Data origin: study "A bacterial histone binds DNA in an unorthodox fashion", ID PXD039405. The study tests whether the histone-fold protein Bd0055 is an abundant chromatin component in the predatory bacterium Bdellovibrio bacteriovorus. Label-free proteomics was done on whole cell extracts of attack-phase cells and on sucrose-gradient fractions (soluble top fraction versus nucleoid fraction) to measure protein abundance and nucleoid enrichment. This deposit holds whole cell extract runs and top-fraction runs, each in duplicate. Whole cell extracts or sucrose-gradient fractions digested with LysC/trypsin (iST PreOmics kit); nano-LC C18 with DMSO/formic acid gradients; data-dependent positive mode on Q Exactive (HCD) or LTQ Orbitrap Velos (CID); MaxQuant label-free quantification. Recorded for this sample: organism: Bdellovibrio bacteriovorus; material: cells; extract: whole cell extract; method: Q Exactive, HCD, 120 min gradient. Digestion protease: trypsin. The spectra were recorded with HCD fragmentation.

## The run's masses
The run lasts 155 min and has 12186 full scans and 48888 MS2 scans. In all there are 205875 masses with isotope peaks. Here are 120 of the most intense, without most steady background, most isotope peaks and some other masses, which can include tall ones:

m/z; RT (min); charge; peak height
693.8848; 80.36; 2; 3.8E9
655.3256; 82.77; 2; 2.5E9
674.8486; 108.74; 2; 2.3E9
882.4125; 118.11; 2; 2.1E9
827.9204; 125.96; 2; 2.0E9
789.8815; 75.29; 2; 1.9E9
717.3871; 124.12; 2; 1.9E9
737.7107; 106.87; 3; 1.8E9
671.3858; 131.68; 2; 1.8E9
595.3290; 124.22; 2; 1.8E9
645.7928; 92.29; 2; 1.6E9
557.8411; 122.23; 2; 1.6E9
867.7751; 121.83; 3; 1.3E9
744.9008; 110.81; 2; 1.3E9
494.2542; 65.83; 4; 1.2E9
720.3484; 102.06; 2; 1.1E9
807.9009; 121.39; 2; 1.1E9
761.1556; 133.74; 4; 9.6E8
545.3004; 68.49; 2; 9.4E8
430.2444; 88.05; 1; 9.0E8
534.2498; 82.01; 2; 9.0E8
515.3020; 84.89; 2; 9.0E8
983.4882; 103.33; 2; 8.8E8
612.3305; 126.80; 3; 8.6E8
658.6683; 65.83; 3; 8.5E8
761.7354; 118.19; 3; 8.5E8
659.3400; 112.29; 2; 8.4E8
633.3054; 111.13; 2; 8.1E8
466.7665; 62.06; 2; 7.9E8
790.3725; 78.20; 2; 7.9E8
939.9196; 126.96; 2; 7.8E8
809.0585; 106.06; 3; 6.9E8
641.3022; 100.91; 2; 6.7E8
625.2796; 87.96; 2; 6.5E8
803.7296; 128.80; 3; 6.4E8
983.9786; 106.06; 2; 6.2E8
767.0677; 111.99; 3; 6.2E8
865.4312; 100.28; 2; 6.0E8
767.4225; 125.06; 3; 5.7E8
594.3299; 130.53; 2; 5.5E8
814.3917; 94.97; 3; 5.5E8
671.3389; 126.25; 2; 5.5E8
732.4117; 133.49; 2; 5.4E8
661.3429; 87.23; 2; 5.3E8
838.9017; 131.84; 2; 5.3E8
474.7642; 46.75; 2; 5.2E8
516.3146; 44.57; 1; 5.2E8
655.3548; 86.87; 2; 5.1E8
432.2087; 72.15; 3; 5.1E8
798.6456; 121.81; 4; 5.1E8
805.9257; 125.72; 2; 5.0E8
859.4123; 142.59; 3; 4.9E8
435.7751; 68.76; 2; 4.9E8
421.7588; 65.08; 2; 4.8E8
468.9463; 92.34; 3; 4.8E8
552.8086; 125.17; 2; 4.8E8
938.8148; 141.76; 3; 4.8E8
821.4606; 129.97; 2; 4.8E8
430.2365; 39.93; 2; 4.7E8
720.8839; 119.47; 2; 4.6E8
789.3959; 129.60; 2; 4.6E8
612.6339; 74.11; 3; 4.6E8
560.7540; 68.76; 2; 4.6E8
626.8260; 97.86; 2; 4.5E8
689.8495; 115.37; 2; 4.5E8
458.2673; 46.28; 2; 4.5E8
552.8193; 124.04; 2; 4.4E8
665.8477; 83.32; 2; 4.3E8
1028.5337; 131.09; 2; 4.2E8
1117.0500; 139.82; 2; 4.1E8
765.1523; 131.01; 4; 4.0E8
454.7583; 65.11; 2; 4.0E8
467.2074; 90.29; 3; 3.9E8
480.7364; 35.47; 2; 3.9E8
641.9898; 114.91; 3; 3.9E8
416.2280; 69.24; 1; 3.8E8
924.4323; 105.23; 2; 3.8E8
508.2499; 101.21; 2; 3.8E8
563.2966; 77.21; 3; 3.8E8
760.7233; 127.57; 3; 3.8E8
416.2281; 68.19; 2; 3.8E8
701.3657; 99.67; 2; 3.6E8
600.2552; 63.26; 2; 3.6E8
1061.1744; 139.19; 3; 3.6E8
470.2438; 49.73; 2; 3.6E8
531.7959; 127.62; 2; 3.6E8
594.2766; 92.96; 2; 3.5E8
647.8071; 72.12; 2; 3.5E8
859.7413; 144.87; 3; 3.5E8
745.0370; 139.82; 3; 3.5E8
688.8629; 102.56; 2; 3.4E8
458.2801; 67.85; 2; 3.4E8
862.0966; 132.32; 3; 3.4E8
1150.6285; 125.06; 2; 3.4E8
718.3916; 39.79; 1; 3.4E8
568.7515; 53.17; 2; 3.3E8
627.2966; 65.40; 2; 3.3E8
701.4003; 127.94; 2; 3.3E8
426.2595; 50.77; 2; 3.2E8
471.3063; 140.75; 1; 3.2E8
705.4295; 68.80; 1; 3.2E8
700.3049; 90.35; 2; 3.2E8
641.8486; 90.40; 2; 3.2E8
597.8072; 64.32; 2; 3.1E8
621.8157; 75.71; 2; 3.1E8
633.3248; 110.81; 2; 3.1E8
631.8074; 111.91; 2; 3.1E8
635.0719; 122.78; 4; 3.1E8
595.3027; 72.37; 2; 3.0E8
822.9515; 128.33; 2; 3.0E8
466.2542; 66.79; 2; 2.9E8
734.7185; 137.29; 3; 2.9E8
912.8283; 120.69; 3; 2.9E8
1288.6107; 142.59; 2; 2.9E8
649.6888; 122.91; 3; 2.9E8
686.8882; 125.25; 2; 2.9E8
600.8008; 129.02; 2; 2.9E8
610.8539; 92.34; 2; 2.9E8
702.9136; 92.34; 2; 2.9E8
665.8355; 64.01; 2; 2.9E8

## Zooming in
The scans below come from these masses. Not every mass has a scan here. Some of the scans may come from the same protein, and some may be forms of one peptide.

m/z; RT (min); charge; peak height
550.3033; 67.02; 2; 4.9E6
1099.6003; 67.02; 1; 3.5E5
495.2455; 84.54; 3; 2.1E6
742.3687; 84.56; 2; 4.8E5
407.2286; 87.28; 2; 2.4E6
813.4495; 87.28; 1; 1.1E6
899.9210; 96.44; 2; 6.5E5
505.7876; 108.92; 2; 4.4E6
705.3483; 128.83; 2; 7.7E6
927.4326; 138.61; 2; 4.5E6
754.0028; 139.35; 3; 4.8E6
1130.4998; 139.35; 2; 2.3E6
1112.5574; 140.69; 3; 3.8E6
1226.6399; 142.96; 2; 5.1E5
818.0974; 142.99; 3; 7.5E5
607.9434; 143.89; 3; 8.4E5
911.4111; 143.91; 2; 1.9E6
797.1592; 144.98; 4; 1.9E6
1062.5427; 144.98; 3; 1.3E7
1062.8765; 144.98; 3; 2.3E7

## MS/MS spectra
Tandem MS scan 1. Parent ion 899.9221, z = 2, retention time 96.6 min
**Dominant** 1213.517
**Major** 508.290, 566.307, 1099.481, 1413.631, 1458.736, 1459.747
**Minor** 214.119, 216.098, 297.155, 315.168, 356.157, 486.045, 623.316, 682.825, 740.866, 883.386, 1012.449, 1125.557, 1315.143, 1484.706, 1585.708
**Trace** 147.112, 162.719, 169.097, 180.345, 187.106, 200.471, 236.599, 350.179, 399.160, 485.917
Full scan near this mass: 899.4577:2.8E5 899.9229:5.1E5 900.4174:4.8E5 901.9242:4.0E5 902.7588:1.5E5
Interpretation: VNTASLNSEEMN[Deamidated]GLYR [0.99]
Source protein: Phosphoenolpyruvate synthase (ppsA, Q6MIK2)
Assigned peaks:
- b2, 214.119
- int NT, 216.098
- b3-H2O, 297.155
- b3, 315.168
- y4, 508.290
- y5, 623.316
- y7, 883.386
- y8, 1012.449
- y9, 1099.481
- y10, 1213.517
- y12, 1413.631
- y14, 1585.708

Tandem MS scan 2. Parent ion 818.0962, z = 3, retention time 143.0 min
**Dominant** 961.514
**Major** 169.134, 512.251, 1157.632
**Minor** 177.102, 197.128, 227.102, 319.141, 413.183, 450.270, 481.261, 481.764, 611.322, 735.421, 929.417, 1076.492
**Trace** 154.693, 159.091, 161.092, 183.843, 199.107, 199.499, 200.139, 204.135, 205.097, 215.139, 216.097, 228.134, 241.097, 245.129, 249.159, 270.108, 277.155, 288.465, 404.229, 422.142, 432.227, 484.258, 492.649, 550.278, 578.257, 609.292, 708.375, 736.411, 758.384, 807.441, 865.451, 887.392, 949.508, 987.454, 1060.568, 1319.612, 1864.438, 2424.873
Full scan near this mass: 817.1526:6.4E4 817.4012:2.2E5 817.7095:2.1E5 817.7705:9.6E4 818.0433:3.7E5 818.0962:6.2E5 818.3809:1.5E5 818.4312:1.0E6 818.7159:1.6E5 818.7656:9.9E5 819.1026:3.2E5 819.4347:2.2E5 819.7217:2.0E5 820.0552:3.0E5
Interpretation: GFNLYLMSQAGLPVPEWVVFGK [0.99]
Source protein: Phosphoenolpyruvate synthase (ppsA, Q6MIK2)
Assigned peaks:
- immonium W, 159.091
- int PV-CO, 169.134
- a2, 177.102
- int PV, 197.128
- int PE-CO, 199.107
- int NL-CO, 200.139
- y2, 204.135
- b2, 205.097
- int SQ, 216.097
- int PE, 227.102
- int NL, 228.134
- int LY-CO, 249.159
- int LY, 277.155
- b3, 319.141
- a4, 404.229
- int PEW, 413.183
- b4, 432.227
- y4, 450.270
- y8 2+, 481.261
- int VPEW, 512.251
- b5-NH3, 578.257
- int PEWVV, 611.322
- b6, 708.375
- y6, 735.421
- int PEWVVF, 758.384
- y15 2+, 807.441
- y8, 961.514
- y9, 1060.568
- y10, 1157.632

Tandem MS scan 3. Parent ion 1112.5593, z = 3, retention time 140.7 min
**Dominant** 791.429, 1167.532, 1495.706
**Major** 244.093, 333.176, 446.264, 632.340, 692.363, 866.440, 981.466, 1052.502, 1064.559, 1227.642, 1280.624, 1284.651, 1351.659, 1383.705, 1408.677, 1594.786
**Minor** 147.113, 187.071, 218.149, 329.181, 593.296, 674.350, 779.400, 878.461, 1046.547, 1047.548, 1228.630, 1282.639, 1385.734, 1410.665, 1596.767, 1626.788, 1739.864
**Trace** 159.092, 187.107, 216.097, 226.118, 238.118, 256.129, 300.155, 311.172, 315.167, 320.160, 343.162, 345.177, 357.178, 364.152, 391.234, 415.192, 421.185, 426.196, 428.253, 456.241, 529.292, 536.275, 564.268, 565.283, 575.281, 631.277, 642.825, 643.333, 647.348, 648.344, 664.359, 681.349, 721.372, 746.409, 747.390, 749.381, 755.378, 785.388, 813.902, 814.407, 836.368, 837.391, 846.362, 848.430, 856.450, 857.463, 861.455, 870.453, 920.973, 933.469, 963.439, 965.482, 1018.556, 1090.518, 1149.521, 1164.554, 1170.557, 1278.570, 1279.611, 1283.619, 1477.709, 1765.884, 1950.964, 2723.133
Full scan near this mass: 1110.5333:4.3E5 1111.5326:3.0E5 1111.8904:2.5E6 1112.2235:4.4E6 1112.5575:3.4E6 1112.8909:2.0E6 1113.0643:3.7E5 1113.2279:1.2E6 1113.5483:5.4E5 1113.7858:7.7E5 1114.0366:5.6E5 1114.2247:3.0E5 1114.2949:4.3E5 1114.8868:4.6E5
Interpretation: KTDTFVVSSVYGVGEGLVSGALDADSFWLDAK selected as M+2 [0.99]
Source protein: Phosphoenolpyruvate synthase (ppsA, Q6MIK2)
Assigned peaks:
- y1, 147.113
- immonium W, 159.092
- int GE, 187.071
- int VS, 187.107
- int SGA, 216.097
- y2, 218.149
- int GEG, 244.093
- int EGL, 300.155
- y3-H2O, 315.167
- int VYG, 320.160
- int SGAL, 329.181
- y3, 333.176
- int GVGE, 343.162
- b3, 345.177
- int GEGL, 357.178
- int DTF, 364.152
- int SFW, 421.185
- y4-H2O, 428.253
- y4, 446.264
- b5-H2O, 575.281
- b5, 593.296
- y5, 632.340
- b12 2+, 642.825
- b6-H2O, 674.350
- b6, 692.363
- y6, 779.400
- b15 2+, 785.388
- b7, 791.429
- b16 2+, 813.902
- b16 2+ M+1, 814.407
- y7-H2O, 848.430
- b17-H2O 2+, 861.455
- y7, 866.440
- b17 2+, 870.453
- b8, 878.461
- b9, 965.482
- y8, 981.466
- b10-H2O, 1046.547
- b10-NH3, 1047.548
- y9, 1052.502
- b10, 1064.559
- y10-H2O, 1149.521
- y10, 1167.532
- b11, 1227.642
- y11, 1280.624
- b12, 1284.651
- y12, 1351.659
- b13, 1383.705
- y13, 1408.677
- y14-H2O, 1477.709
- y14, 1495.706
- y15, 1594.786
- b16, 1626.788
- b17, 1739.864
- y19, 1950.964

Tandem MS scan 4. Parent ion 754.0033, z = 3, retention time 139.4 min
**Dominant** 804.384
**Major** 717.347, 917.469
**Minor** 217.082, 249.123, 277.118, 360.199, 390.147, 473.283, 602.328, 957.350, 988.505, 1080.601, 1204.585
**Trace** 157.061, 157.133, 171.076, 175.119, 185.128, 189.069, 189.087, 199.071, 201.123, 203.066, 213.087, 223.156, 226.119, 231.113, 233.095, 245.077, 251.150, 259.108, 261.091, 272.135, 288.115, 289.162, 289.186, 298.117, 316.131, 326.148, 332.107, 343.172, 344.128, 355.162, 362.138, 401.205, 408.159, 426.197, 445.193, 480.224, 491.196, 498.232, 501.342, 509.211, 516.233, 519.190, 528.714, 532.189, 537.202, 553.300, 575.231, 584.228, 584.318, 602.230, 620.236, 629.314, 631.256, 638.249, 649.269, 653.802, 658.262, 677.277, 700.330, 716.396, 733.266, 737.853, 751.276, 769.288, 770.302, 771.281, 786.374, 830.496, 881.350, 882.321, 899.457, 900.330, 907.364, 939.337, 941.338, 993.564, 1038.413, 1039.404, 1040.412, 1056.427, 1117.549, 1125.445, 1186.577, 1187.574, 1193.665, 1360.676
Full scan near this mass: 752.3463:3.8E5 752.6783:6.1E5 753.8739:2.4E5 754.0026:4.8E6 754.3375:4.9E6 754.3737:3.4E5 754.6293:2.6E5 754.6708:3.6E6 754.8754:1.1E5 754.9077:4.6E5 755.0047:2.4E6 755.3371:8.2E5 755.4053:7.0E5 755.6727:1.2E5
Interpretation: EFMETMMGVSEALSDEIANR [0.99]
Source protein: Phosphoenolpyruvate synthase (ppsA, Q6MIK2)
Assigned peaks:
- int AL-CO, 157.133
- y1, 175.119
- int AL, 185.128
- int MG, 189.069
- int SE-CO, 189.087
- int SE-H2O, 199.071
- int LS, 201.123
- int SD, 203.066
- int SE, 217.082
- int TM, 233.095
- int DE, 245.077
- a2, 249.123
- b2-H2O, 259.108
- int ME, 261.091
- y2-NH3, 272.135
- b2, 277.118
- y2, 289.162
- int SDE, 332.107
- y3-NH3, 343.172
- int MET-H2O, 344.128
- y3, 360.199
- int MET, 362.138
- b3-H2O, 390.147
- int SEAL, 401.205
- b3, 408.159
- int LSDE, 445.193
- y4, 473.283
- b4-H2O, 519.190
- b4, 537.202
- y5-H2O, 584.318
- y5, 602.328
- b5-H2O, 620.236
- b5, 638.249
- y6-NH3, 700.330
- y6, 717.347
- y14-NH3 2+, 737.853
- b6-H2O, 751.276
- b6, 769.288
- y7-H2O, 786.374
- y7, 804.384
- b7-H2O, 882.321
- y8-H2O, 899.457
- b7, 900.330
- y8, 917.469
- b8-H2O, 939.337
- b8, 957.350
- y9, 988.505
- b9-H2O, 1038.413
- b9, 1056.427
- y10, 1117.549
- b10-H2O, 1125.445
- y11-H2O, 1186.577
- y11-H2O M+1, 1187.574
- y11, 1204.585
- y13, 1360.676

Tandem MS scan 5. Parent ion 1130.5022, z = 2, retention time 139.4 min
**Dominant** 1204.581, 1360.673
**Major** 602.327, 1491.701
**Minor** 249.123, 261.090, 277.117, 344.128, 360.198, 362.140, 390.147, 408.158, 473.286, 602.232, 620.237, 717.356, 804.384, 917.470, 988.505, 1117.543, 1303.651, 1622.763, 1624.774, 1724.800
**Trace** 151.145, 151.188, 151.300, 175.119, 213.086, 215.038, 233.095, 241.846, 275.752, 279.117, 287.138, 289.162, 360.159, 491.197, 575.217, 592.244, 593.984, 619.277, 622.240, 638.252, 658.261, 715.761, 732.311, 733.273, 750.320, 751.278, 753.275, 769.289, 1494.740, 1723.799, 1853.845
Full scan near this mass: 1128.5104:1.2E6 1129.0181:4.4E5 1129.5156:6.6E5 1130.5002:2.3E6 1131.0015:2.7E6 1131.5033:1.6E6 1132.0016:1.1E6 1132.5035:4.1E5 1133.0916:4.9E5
Same neutral mass as scan 4, in a different charge state and at about the same time. Recurring here: scan 4's y5, y6, y7, y8, y9, y10, y11 and y13.
Interpretation: EFMETMMGVSEALSDEIANR [0.99]
Source protein: Phosphoenolpyruvate synthase (ppsA, Q6MIK2)
Assigned peaks:
- y1, 175.119
- int TM, 233.095
- a2, 249.123
- int ME, 261.090
- b2, 277.117
- int FM, 279.117
- y2, 289.162
- int MET-H2O, 344.128
- y3, 360.198
- int MET, 362.140
- b3-H2O, 390.147
- b3, 408.158
- y4, 473.286
- y5, 602.327
- b5-H2O, 620.237
- b5, 638.252
- y6, 717.356
- b6-H2O, 751.278
- b6, 769.289
- y7, 804.384
- y8, 917.470
- y9, 988.505
- y10, 1117.543
- y11, 1204.581
- y12, 1303.651
- y13, 1360.673
- y14, 1491.701
- y15, 1622.763
- y16, 1723.799
- y16 M+1, 1724.800

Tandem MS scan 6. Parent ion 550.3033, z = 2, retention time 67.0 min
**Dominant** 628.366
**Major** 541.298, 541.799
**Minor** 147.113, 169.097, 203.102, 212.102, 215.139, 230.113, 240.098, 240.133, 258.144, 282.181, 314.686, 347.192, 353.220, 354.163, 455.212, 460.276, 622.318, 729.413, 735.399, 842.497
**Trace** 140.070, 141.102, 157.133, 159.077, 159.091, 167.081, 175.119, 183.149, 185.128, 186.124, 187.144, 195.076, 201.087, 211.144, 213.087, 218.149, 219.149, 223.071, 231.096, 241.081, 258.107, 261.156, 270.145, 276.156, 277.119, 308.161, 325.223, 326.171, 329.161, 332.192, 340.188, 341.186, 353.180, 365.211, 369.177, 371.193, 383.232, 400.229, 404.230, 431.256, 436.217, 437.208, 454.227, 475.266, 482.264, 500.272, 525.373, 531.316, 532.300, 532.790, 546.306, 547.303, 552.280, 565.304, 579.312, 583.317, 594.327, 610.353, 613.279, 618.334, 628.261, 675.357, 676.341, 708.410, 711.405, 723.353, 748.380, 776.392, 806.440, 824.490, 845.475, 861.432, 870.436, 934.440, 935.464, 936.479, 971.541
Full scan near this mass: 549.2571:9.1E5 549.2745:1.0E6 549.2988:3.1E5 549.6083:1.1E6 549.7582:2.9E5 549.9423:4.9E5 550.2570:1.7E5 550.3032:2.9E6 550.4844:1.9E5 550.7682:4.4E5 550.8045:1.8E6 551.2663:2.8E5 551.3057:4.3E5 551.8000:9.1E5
Interpretation: QELTPALAEK [0.99]
Source protein: Phosphoenolpyruvate synthase (ppsA, Q6MIK2)
Assigned peaks:
- int PA-CO, 141.102
- y1, 147.113
- int AL-CO, 157.133
- int PA, 169.097
- int AL, 185.128
- int LT-CO, 187.144
- int AE, 201.087
- int LT, 215.139
- a2, 230.113
- b2-H2O, 240.098
- b2-NH3, 241.081
- b2, 258.107
- y2-H2O, 258.144
- int TPA, 270.145
- y2, 276.156
- int PAL, 282.181
- y6 2+, 314.686
- y3, 347.192
- b3-H2O, 353.180
- int PALA, 353.220
- b3-NH3, 354.163
- y7 2+, 365.211
- b3, 371.193
- int LTPA, 383.232
- b4-H2O, 454.227
- b4-NH3, 455.212
- y4, 460.276
- int PALAE, 482.264
- y5, 531.316
- precursor-H2O 2+, 541.298
- precursor-H2O 2+ M+1, 541.799
- y6-H2O, 610.353
- b6-H2O, 622.318
- y6, 628.366
- y7-H2O, 711.405
- y7, 729.413
- b7-H2O, 735.399
- b8-H2O, 806.440
- y8-H2O, 824.490
- y8, 842.497
- y9, 971.541

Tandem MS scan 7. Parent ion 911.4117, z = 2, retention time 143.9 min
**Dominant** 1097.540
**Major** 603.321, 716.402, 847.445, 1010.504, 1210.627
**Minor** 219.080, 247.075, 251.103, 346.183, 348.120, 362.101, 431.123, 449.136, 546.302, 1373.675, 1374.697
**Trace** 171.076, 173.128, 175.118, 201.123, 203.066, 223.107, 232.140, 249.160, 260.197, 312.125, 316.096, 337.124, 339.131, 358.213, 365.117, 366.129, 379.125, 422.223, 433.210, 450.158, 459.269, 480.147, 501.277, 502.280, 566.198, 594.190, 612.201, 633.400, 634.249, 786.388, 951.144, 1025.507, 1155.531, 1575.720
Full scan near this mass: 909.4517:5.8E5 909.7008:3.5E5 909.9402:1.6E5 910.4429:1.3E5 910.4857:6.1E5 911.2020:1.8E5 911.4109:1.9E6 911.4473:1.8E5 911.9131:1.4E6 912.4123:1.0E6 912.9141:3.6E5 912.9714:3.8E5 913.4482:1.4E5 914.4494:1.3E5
Interpretation: DMDSYLSYMLGSLNGR [0.99]
Source protein: Phosphoenolpyruvate synthase (ppsA, Q6MIK2)
Assigned peaks:
- int LS-CO, 173.128
- y1, 175.118
- int LS, 201.123
- int DS, 203.066
- a2, 219.080
- int SY-CO, 223.107
- y2, 232.140
- b2, 247.075
- int SY, 251.103
- y3, 346.183
- int DSY-H2O, 348.120
- b3, 362.101
- int DSY, 366.129
- b4-H2O, 431.123
- b4, 449.136
- y4, 459.269
- y5, 546.302
- b5-H2O, 594.190
- y6, 603.321
- b5, 612.201
- y7, 716.402
- y8, 847.445
- y9, 1010.504
- y10, 1097.540
- y11, 1210.627
- y12, 1373.675
- y14, 1575.720

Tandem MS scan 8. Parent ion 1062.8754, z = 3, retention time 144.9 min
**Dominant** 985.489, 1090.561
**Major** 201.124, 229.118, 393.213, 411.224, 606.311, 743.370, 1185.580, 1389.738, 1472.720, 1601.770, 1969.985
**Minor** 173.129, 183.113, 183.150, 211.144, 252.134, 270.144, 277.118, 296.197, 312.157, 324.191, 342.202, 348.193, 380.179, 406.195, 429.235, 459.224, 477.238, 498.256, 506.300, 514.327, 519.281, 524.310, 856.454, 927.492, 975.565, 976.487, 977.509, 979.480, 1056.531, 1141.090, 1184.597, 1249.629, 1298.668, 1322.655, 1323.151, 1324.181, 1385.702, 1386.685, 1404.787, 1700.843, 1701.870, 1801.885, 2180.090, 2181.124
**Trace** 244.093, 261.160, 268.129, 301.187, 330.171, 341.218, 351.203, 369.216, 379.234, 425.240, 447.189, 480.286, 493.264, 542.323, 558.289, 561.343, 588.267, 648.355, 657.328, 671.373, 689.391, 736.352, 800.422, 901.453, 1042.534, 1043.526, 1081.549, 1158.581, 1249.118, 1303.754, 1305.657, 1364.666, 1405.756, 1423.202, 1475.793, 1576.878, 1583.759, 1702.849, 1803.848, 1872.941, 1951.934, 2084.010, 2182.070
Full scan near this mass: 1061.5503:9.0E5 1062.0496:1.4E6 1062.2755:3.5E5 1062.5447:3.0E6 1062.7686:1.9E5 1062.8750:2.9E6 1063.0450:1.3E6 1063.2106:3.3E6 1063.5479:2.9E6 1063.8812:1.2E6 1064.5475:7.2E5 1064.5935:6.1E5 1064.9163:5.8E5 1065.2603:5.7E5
Interpretation: EVLSLFESTPLPATVESSLEEALHSLGSDK selected as M+1 [0.99]
Source protein: Phosphoenolpyruvate synthase (ppsA, Q6MIK2)
Assigned peaks:
- int PL-CO, 183.150
- a2, 201.124
- int PL, 211.144
- b2, 229.118
- int PAT-H2O, 252.134
- int LF, 261.160
- int PAT, 270.144
- int FE, 277.118
- b3-H2O, 324.191
- b3, 342.202
- int SLF, 348.193
- int PATV, 369.216
- int PLPA, 379.234
- y4, 406.195
- b4-H2O, 411.224
- b4, 429.235
- int SLFE, 477.238
- int PLPAT, 480.286
- int PATVE, 498.256
- a5, 514.327
- y5, 519.281
- b5-H2O, 524.310
- b5, 542.323
- y6, 606.311
- b6-H2O, 671.373
- b6, 689.391
- y7, 743.370
- b7-H2O, 800.422
- y8, 856.454
- y17 2+, 901.453
- y9, 927.492
- y19-H2O 2+, 976.487
- y19 2+, 985.489
- y10, 1056.531
- y21-H2O 2+, 1081.549
- y21 2+, 1090.561
- y22 2+, 1141.090
- y23 2+, 1184.597
- y11, 1185.580
- y24 2+, 1249.118
- y24 2+ M+1, 1249.629
- y12, 1298.668
- y25 2+, 1322.655
- y25 2+ M+1, 1323.151
- y13, 1385.702
- y14, 1472.720
- y15-H2O, 1583.759
- y15, 1601.770
- y16, 1700.843
- y17, 1801.885
- y18, 1872.941
- y19-H2O, 1951.934
- y19, 1969.985
- y21, 2180.090

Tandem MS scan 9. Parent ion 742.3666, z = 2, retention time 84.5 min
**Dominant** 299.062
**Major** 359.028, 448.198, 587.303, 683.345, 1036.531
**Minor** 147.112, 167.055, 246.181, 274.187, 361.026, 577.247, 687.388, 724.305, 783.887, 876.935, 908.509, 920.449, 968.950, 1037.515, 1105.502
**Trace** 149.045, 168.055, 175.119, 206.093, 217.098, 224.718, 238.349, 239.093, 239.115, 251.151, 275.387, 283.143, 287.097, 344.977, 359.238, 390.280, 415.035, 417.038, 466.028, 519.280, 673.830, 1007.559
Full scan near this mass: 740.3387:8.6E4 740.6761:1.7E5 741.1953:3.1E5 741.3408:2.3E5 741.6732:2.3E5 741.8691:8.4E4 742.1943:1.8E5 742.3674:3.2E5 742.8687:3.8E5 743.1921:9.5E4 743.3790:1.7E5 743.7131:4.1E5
Interpretation: YFHEFLQSADVK [0.99]
Source protein: Phosphoenolpyruvate synthase (ppsA, Q6MIK2)
Assigned peaks:
- y1, 147.112
- y2, 246.181
- a2, 283.143
- b3, 448.198
- y5, 519.280
- b4, 577.247
- y10 2+, 587.303
- b5, 724.305
- y9, 1036.531
- b9-H2O, 1105.502

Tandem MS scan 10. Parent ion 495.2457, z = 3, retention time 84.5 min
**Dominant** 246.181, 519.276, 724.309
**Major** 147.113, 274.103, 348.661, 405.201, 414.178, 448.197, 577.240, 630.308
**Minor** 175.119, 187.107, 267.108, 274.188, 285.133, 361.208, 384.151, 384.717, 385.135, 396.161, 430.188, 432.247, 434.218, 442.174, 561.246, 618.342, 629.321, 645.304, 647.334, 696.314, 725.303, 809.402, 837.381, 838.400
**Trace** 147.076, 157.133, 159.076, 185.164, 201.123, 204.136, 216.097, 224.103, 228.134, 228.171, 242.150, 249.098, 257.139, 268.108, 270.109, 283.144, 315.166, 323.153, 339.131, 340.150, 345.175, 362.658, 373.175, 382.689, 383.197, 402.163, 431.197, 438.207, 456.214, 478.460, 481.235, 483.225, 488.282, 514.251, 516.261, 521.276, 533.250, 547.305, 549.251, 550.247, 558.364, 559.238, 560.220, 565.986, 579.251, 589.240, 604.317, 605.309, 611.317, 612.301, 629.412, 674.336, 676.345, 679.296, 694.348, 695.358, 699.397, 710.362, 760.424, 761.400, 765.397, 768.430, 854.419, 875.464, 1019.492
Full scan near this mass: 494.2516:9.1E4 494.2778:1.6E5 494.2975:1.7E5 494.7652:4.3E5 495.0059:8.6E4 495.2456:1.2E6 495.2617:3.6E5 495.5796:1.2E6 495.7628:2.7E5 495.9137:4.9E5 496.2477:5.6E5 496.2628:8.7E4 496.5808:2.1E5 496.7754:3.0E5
Same neutral mass as scan 9, in a different charge state and at about the same time. Recurring here: scan 9's b3, b4, b5, y1, y2 and y5.
Interpretation: YFHEFLQSADVK [0.99]
Source protein: Phosphoenolpyruvate synthase (ppsA, Q6MIK2)
Assigned peaks:
- y1, 147.113
- int SA, 159.076
- int QS, 216.097
- y2-H2O, 228.171
- int LQ, 242.150
- y2, 246.181
- int HE-H2O, 249.098
- int FH-CO, 257.139
- int HE, 267.108
- int SAD, 274.103
- a2, 283.144
- int FH, 285.133
- y6-H2O 2+, 315.166
- y3, 361.208
- b5 2+, 362.658
- int QSAD, 402.163
- int FHE, 414.178
- b3-H2O, 430.188
- y4, 432.247
- b3, 448.197
- b7 2+, 483.225
- y5, 519.276
- int FHEF, 561.246
- b4, 577.240
- y6-H2O, 629.321
- y6-NH3, 630.308
- y6, 647.334
- a5, 696.314
- b5, 724.309
- y7, 760.424
- y9-NH3, 1019.492

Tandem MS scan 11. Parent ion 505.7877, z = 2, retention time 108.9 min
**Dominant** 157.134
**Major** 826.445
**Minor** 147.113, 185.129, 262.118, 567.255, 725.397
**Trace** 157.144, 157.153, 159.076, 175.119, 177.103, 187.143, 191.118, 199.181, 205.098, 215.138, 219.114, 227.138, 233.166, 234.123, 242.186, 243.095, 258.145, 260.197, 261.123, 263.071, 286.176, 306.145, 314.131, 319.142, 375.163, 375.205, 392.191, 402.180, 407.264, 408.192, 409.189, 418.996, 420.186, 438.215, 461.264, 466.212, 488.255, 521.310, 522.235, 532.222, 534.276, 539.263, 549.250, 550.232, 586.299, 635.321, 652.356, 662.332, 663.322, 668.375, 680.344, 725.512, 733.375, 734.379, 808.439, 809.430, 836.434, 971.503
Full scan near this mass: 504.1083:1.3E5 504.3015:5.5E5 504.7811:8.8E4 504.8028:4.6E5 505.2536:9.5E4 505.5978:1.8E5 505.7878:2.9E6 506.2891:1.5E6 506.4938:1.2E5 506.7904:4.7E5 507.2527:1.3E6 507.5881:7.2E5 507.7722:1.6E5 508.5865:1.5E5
Interpretation: AITGFNFIK [0.99]
Source protein: Phosphoenolpyruvate synthase (ppsA, Q6MIK2)
Assigned peaks:
- y1, 147.113
- a2, 157.134
- int TG, 159.076
- int GF-CO, 177.103
- b2, 185.129
- int IT-CO, 187.143
- int GF, 205.098
- int IT, 215.138
- int FN-CO, 234.123
- y2-H2O, 242.186
- y2, 260.197
- int FN, 262.118
- b3, 286.176
- int TGF, 306.145
- int GFN, 319.142
- int NFI, 375.205
- y3, 407.264
- int FNF, 409.189
- int TGFN, 420.186
- y8-H2O 2+, 461.264
- int GFNF, 466.212
- y4, 521.310
- b6-H2O, 586.299
- y5, 668.375
- y6, 725.397
- y7-H2O, 808.439
- y7, 826.445

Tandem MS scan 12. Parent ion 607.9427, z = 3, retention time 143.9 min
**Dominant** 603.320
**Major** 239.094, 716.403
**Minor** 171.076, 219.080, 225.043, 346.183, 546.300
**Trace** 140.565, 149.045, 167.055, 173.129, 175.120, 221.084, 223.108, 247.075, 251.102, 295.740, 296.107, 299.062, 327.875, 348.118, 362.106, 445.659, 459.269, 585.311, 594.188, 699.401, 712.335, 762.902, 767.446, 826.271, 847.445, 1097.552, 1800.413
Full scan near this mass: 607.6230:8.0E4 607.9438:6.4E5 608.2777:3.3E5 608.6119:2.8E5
The same neutral mass as scan 7, in a different charge state and at about the same time. Shared peaks include scan 7's y1, y3, y4, y5, y6, y7, y8 and y10.
Interpretation: DMDSYLSYMLGSLNGR [0.99]
Source protein: Phosphoenolpyruvate synthase (ppsA, Q6MIK2)
Assigned peaks:
- y1, 175.120
- a2, 219.080
- int SY-CO, 223.108
- b2, 247.075
- int SY, 251.102
- y3, 346.183
- b3, 362.106
- y4, 459.269
- y5, 546.300
- y6-H2O, 585.311
- b5-H2O, 594.188
- y6, 603.320
- y7, 716.403
- y8, 847.445
- y10, 1097.552

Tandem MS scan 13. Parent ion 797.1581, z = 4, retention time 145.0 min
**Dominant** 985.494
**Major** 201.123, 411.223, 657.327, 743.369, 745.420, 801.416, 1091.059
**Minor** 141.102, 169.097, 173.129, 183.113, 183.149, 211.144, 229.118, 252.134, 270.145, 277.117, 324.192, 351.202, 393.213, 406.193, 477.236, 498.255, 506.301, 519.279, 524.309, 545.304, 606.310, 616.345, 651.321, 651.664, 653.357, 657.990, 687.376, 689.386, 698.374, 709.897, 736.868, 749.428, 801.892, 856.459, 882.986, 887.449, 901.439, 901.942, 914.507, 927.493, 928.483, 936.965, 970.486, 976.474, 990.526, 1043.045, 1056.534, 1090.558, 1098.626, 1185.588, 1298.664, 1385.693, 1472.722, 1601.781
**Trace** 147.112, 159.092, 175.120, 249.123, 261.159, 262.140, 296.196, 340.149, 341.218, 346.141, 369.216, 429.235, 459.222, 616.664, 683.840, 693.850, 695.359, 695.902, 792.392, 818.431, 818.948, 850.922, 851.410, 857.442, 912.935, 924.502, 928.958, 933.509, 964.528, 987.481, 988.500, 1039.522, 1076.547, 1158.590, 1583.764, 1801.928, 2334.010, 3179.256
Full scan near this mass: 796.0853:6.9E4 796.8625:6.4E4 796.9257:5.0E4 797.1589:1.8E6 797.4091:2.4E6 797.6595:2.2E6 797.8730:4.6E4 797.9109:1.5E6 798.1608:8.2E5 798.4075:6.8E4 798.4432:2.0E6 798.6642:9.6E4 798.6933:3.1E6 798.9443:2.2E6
Interpretation: EVLSLFESTPLPATVESSLEEALHSLGSDK [0.99]
Source protein: Phosphoenolpyruvate synthase (ppsA, Q6MIK2)
Assigned peaks:
- int PA-CO, 141.102
- y1, 147.112
- int PA, 169.097
- int PL-CO, 183.149
- a2, 201.123
- int PL, 211.144
- b2, 229.118
- int FE-CO, 249.123
- int PAT-H2O, 252.134
- int LF, 261.159
- y2, 262.140
- int PAT, 270.145
- int FE, 277.117
- b3-H2O, 324.192
- int PATV, 369.216
- y4, 406.193
- b4-H2O, 411.223
- b4, 429.235
- int SLFE, 477.236
- int PATVE, 498.255
- y5, 519.279
- b5-H2O, 524.309
- y6, 606.310
- y19 3+, 657.327
- b6, 689.386
- y14 2+, 736.868
- y7, 743.369
- y15-H2O 2+, 792.392
- b7, 818.431
- y16 2+, 850.922
- y8, 856.459
- b8-H2O, 887.449
- y17 2+, 901.439
- y17 2+ M+1, 901.942
- y9, 927.493
- y18 2+, 936.965
- y19-H2O 2+, 976.474
- y19 2+, 985.494
- b9-H2O, 988.500
- y10, 1056.534
- y21 2+, 1090.558
- y21 2+ M+1, 1091.059
- y11, 1185.588
- y12, 1298.664
- y13, 1385.693
- y14, 1472.722
- y15-H2O, 1583.764
- y15, 1601.781

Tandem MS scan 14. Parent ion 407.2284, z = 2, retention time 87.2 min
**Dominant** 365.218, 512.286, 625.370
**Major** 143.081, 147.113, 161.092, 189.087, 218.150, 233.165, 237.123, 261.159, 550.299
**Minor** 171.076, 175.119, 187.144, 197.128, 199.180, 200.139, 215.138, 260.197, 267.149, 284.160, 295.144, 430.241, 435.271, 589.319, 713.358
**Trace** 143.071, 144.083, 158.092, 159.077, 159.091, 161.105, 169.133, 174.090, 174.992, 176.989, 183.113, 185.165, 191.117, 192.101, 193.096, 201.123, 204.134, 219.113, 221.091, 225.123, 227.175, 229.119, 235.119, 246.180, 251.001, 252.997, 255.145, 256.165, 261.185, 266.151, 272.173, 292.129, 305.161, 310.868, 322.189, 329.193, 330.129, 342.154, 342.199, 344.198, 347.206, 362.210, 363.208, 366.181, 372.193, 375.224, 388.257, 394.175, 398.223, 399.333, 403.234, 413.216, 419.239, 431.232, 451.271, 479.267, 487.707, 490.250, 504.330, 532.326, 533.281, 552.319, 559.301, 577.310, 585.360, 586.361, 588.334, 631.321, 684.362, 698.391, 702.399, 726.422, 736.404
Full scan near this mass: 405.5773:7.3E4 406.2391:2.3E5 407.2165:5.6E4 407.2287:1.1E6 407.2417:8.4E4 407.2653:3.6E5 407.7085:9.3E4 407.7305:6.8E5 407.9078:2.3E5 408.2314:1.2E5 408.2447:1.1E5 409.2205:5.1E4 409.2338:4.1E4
Interpretation: STLFFAK [0.99]
Source protein: Phosphoenolpyruvate synthase (ppsA, Q6MIK2)
Assigned peaks:
- y1, 147.113
- a2, 161.092
- b2-H2O, 171.076
- int TL-CO, 187.144
- b2, 189.087
- int FA-CO, 191.117
- int TL-H2O, 197.128
- y2-H2O, 200.139
- y2-NH3, 201.123
- int TL, 215.138
- y2, 218.150
- int FA, 219.113
- int LF-CO, 233.165
- int LF, 261.159
- int FF-CO, 267.149
- b3-H2O, 284.160
- int FF, 295.144
- int TLF-H2O, 344.198
- y3-H2O, 347.206
- int TLF, 362.210
- y3, 365.218
- int FFA, 366.181
- precursor-H2O 2+, 398.223
- b4-H2O, 431.232
- int LFFA, 479.267
- y4, 512.286
- y5, 625.370
- y6, 726.422

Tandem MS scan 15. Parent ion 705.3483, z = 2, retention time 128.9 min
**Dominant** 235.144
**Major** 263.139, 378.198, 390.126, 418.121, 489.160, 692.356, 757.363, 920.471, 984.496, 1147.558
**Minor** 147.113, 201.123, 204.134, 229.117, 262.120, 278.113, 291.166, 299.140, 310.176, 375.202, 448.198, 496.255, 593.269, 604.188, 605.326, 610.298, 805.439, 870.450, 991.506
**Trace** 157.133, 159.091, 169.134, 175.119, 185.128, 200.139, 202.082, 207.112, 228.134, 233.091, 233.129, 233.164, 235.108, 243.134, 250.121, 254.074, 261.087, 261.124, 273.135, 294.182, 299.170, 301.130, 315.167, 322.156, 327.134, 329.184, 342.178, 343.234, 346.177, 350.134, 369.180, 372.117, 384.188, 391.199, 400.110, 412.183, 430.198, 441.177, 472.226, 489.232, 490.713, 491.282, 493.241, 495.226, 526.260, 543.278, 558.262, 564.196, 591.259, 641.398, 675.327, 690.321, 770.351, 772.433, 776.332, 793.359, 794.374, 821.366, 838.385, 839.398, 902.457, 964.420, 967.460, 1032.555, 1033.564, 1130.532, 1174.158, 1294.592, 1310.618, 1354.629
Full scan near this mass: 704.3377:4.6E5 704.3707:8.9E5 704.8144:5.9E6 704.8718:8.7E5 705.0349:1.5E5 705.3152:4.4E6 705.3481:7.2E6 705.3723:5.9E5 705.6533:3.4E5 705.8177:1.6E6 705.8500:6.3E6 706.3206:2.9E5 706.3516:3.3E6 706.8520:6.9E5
Interpretation: VYYNLFNWYK [0.99]
Source protein: Phosphoenolpyruvate synthase (ppsA, Q6MIK2)
Assigned peaks:
- y1, 147.113
- immonium W, 159.091
- a2, 235.144
- b2, 263.139
- y2, 310.176
- int NLF, 375.202
- int YNL, 391.199
- int YYN, 441.177
- int FNW, 448.198
- y3, 496.255
- y4-NH3, 593.269
- y4, 610.298
- y5, 757.363
- y6, 870.450
- y7-NH3, 967.460
- y7, 984.496
- y8-NH3, 1130.532
- y8, 1147.558
- y9, 1310.618

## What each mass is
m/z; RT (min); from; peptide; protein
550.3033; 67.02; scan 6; QELTPALAEK; ppsA
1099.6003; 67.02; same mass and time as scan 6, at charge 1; QELTPALAEK; ppsA
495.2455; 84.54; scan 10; YFHEFLQSADVK; ppsA
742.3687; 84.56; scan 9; YFHEFLQSADVK; ppsA
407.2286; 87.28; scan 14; STLFFAK; ppsA
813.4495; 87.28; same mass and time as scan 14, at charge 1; STLFFAK; ppsA
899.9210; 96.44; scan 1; VNTASLNSEEMN[Deamidated]GLYR; ppsA
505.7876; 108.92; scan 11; AITGFNFIK; ppsA
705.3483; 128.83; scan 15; VYYNLFNWYK; ppsA
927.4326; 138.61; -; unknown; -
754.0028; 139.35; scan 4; EFMETMMGVSEALSDEIANR; ppsA
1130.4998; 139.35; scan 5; EFMETMMGVSEALSDEIANR; ppsA
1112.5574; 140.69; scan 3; KTDTFVVSSVYGVGEGLVSGALDADSFWLDAK selected as M+2; ppsA
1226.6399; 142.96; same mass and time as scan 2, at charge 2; GFNLYLMSQAGLPVPEWVVFGK; ppsA
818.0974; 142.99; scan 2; GFNLYLMSQAGLPVPEWVVFGK; ppsA
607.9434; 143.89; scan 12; DMDSYLSYMLGSLNGR; ppsA
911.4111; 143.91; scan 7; DMDSYLSYMLGSLNGR; ppsA
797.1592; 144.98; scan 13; EVLSLFESTPLPATVESSLEEALHSLGSDK; ppsA
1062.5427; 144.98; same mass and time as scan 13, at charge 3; EVLSLFESTPLPATVESSLEEALHSLGSDK; ppsA
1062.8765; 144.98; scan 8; EVLSLFESTPLPATVESSLEEALHSLGSDK selected as M+1; ppsA

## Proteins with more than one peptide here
- Scans 1, 2, 3, 4, 5, 6, 7, 8, 9, 10, 11, 12, 13, 14 and 15: 11 peptides of Phosphoenolpyruvate synthase (ppsA, Q6MIK2). These scans cover residues 7-13, 20-41, 43-54, 67-106, 197-228, 262-277, 368-393, 406-425 and 442-450 of its 894 residues.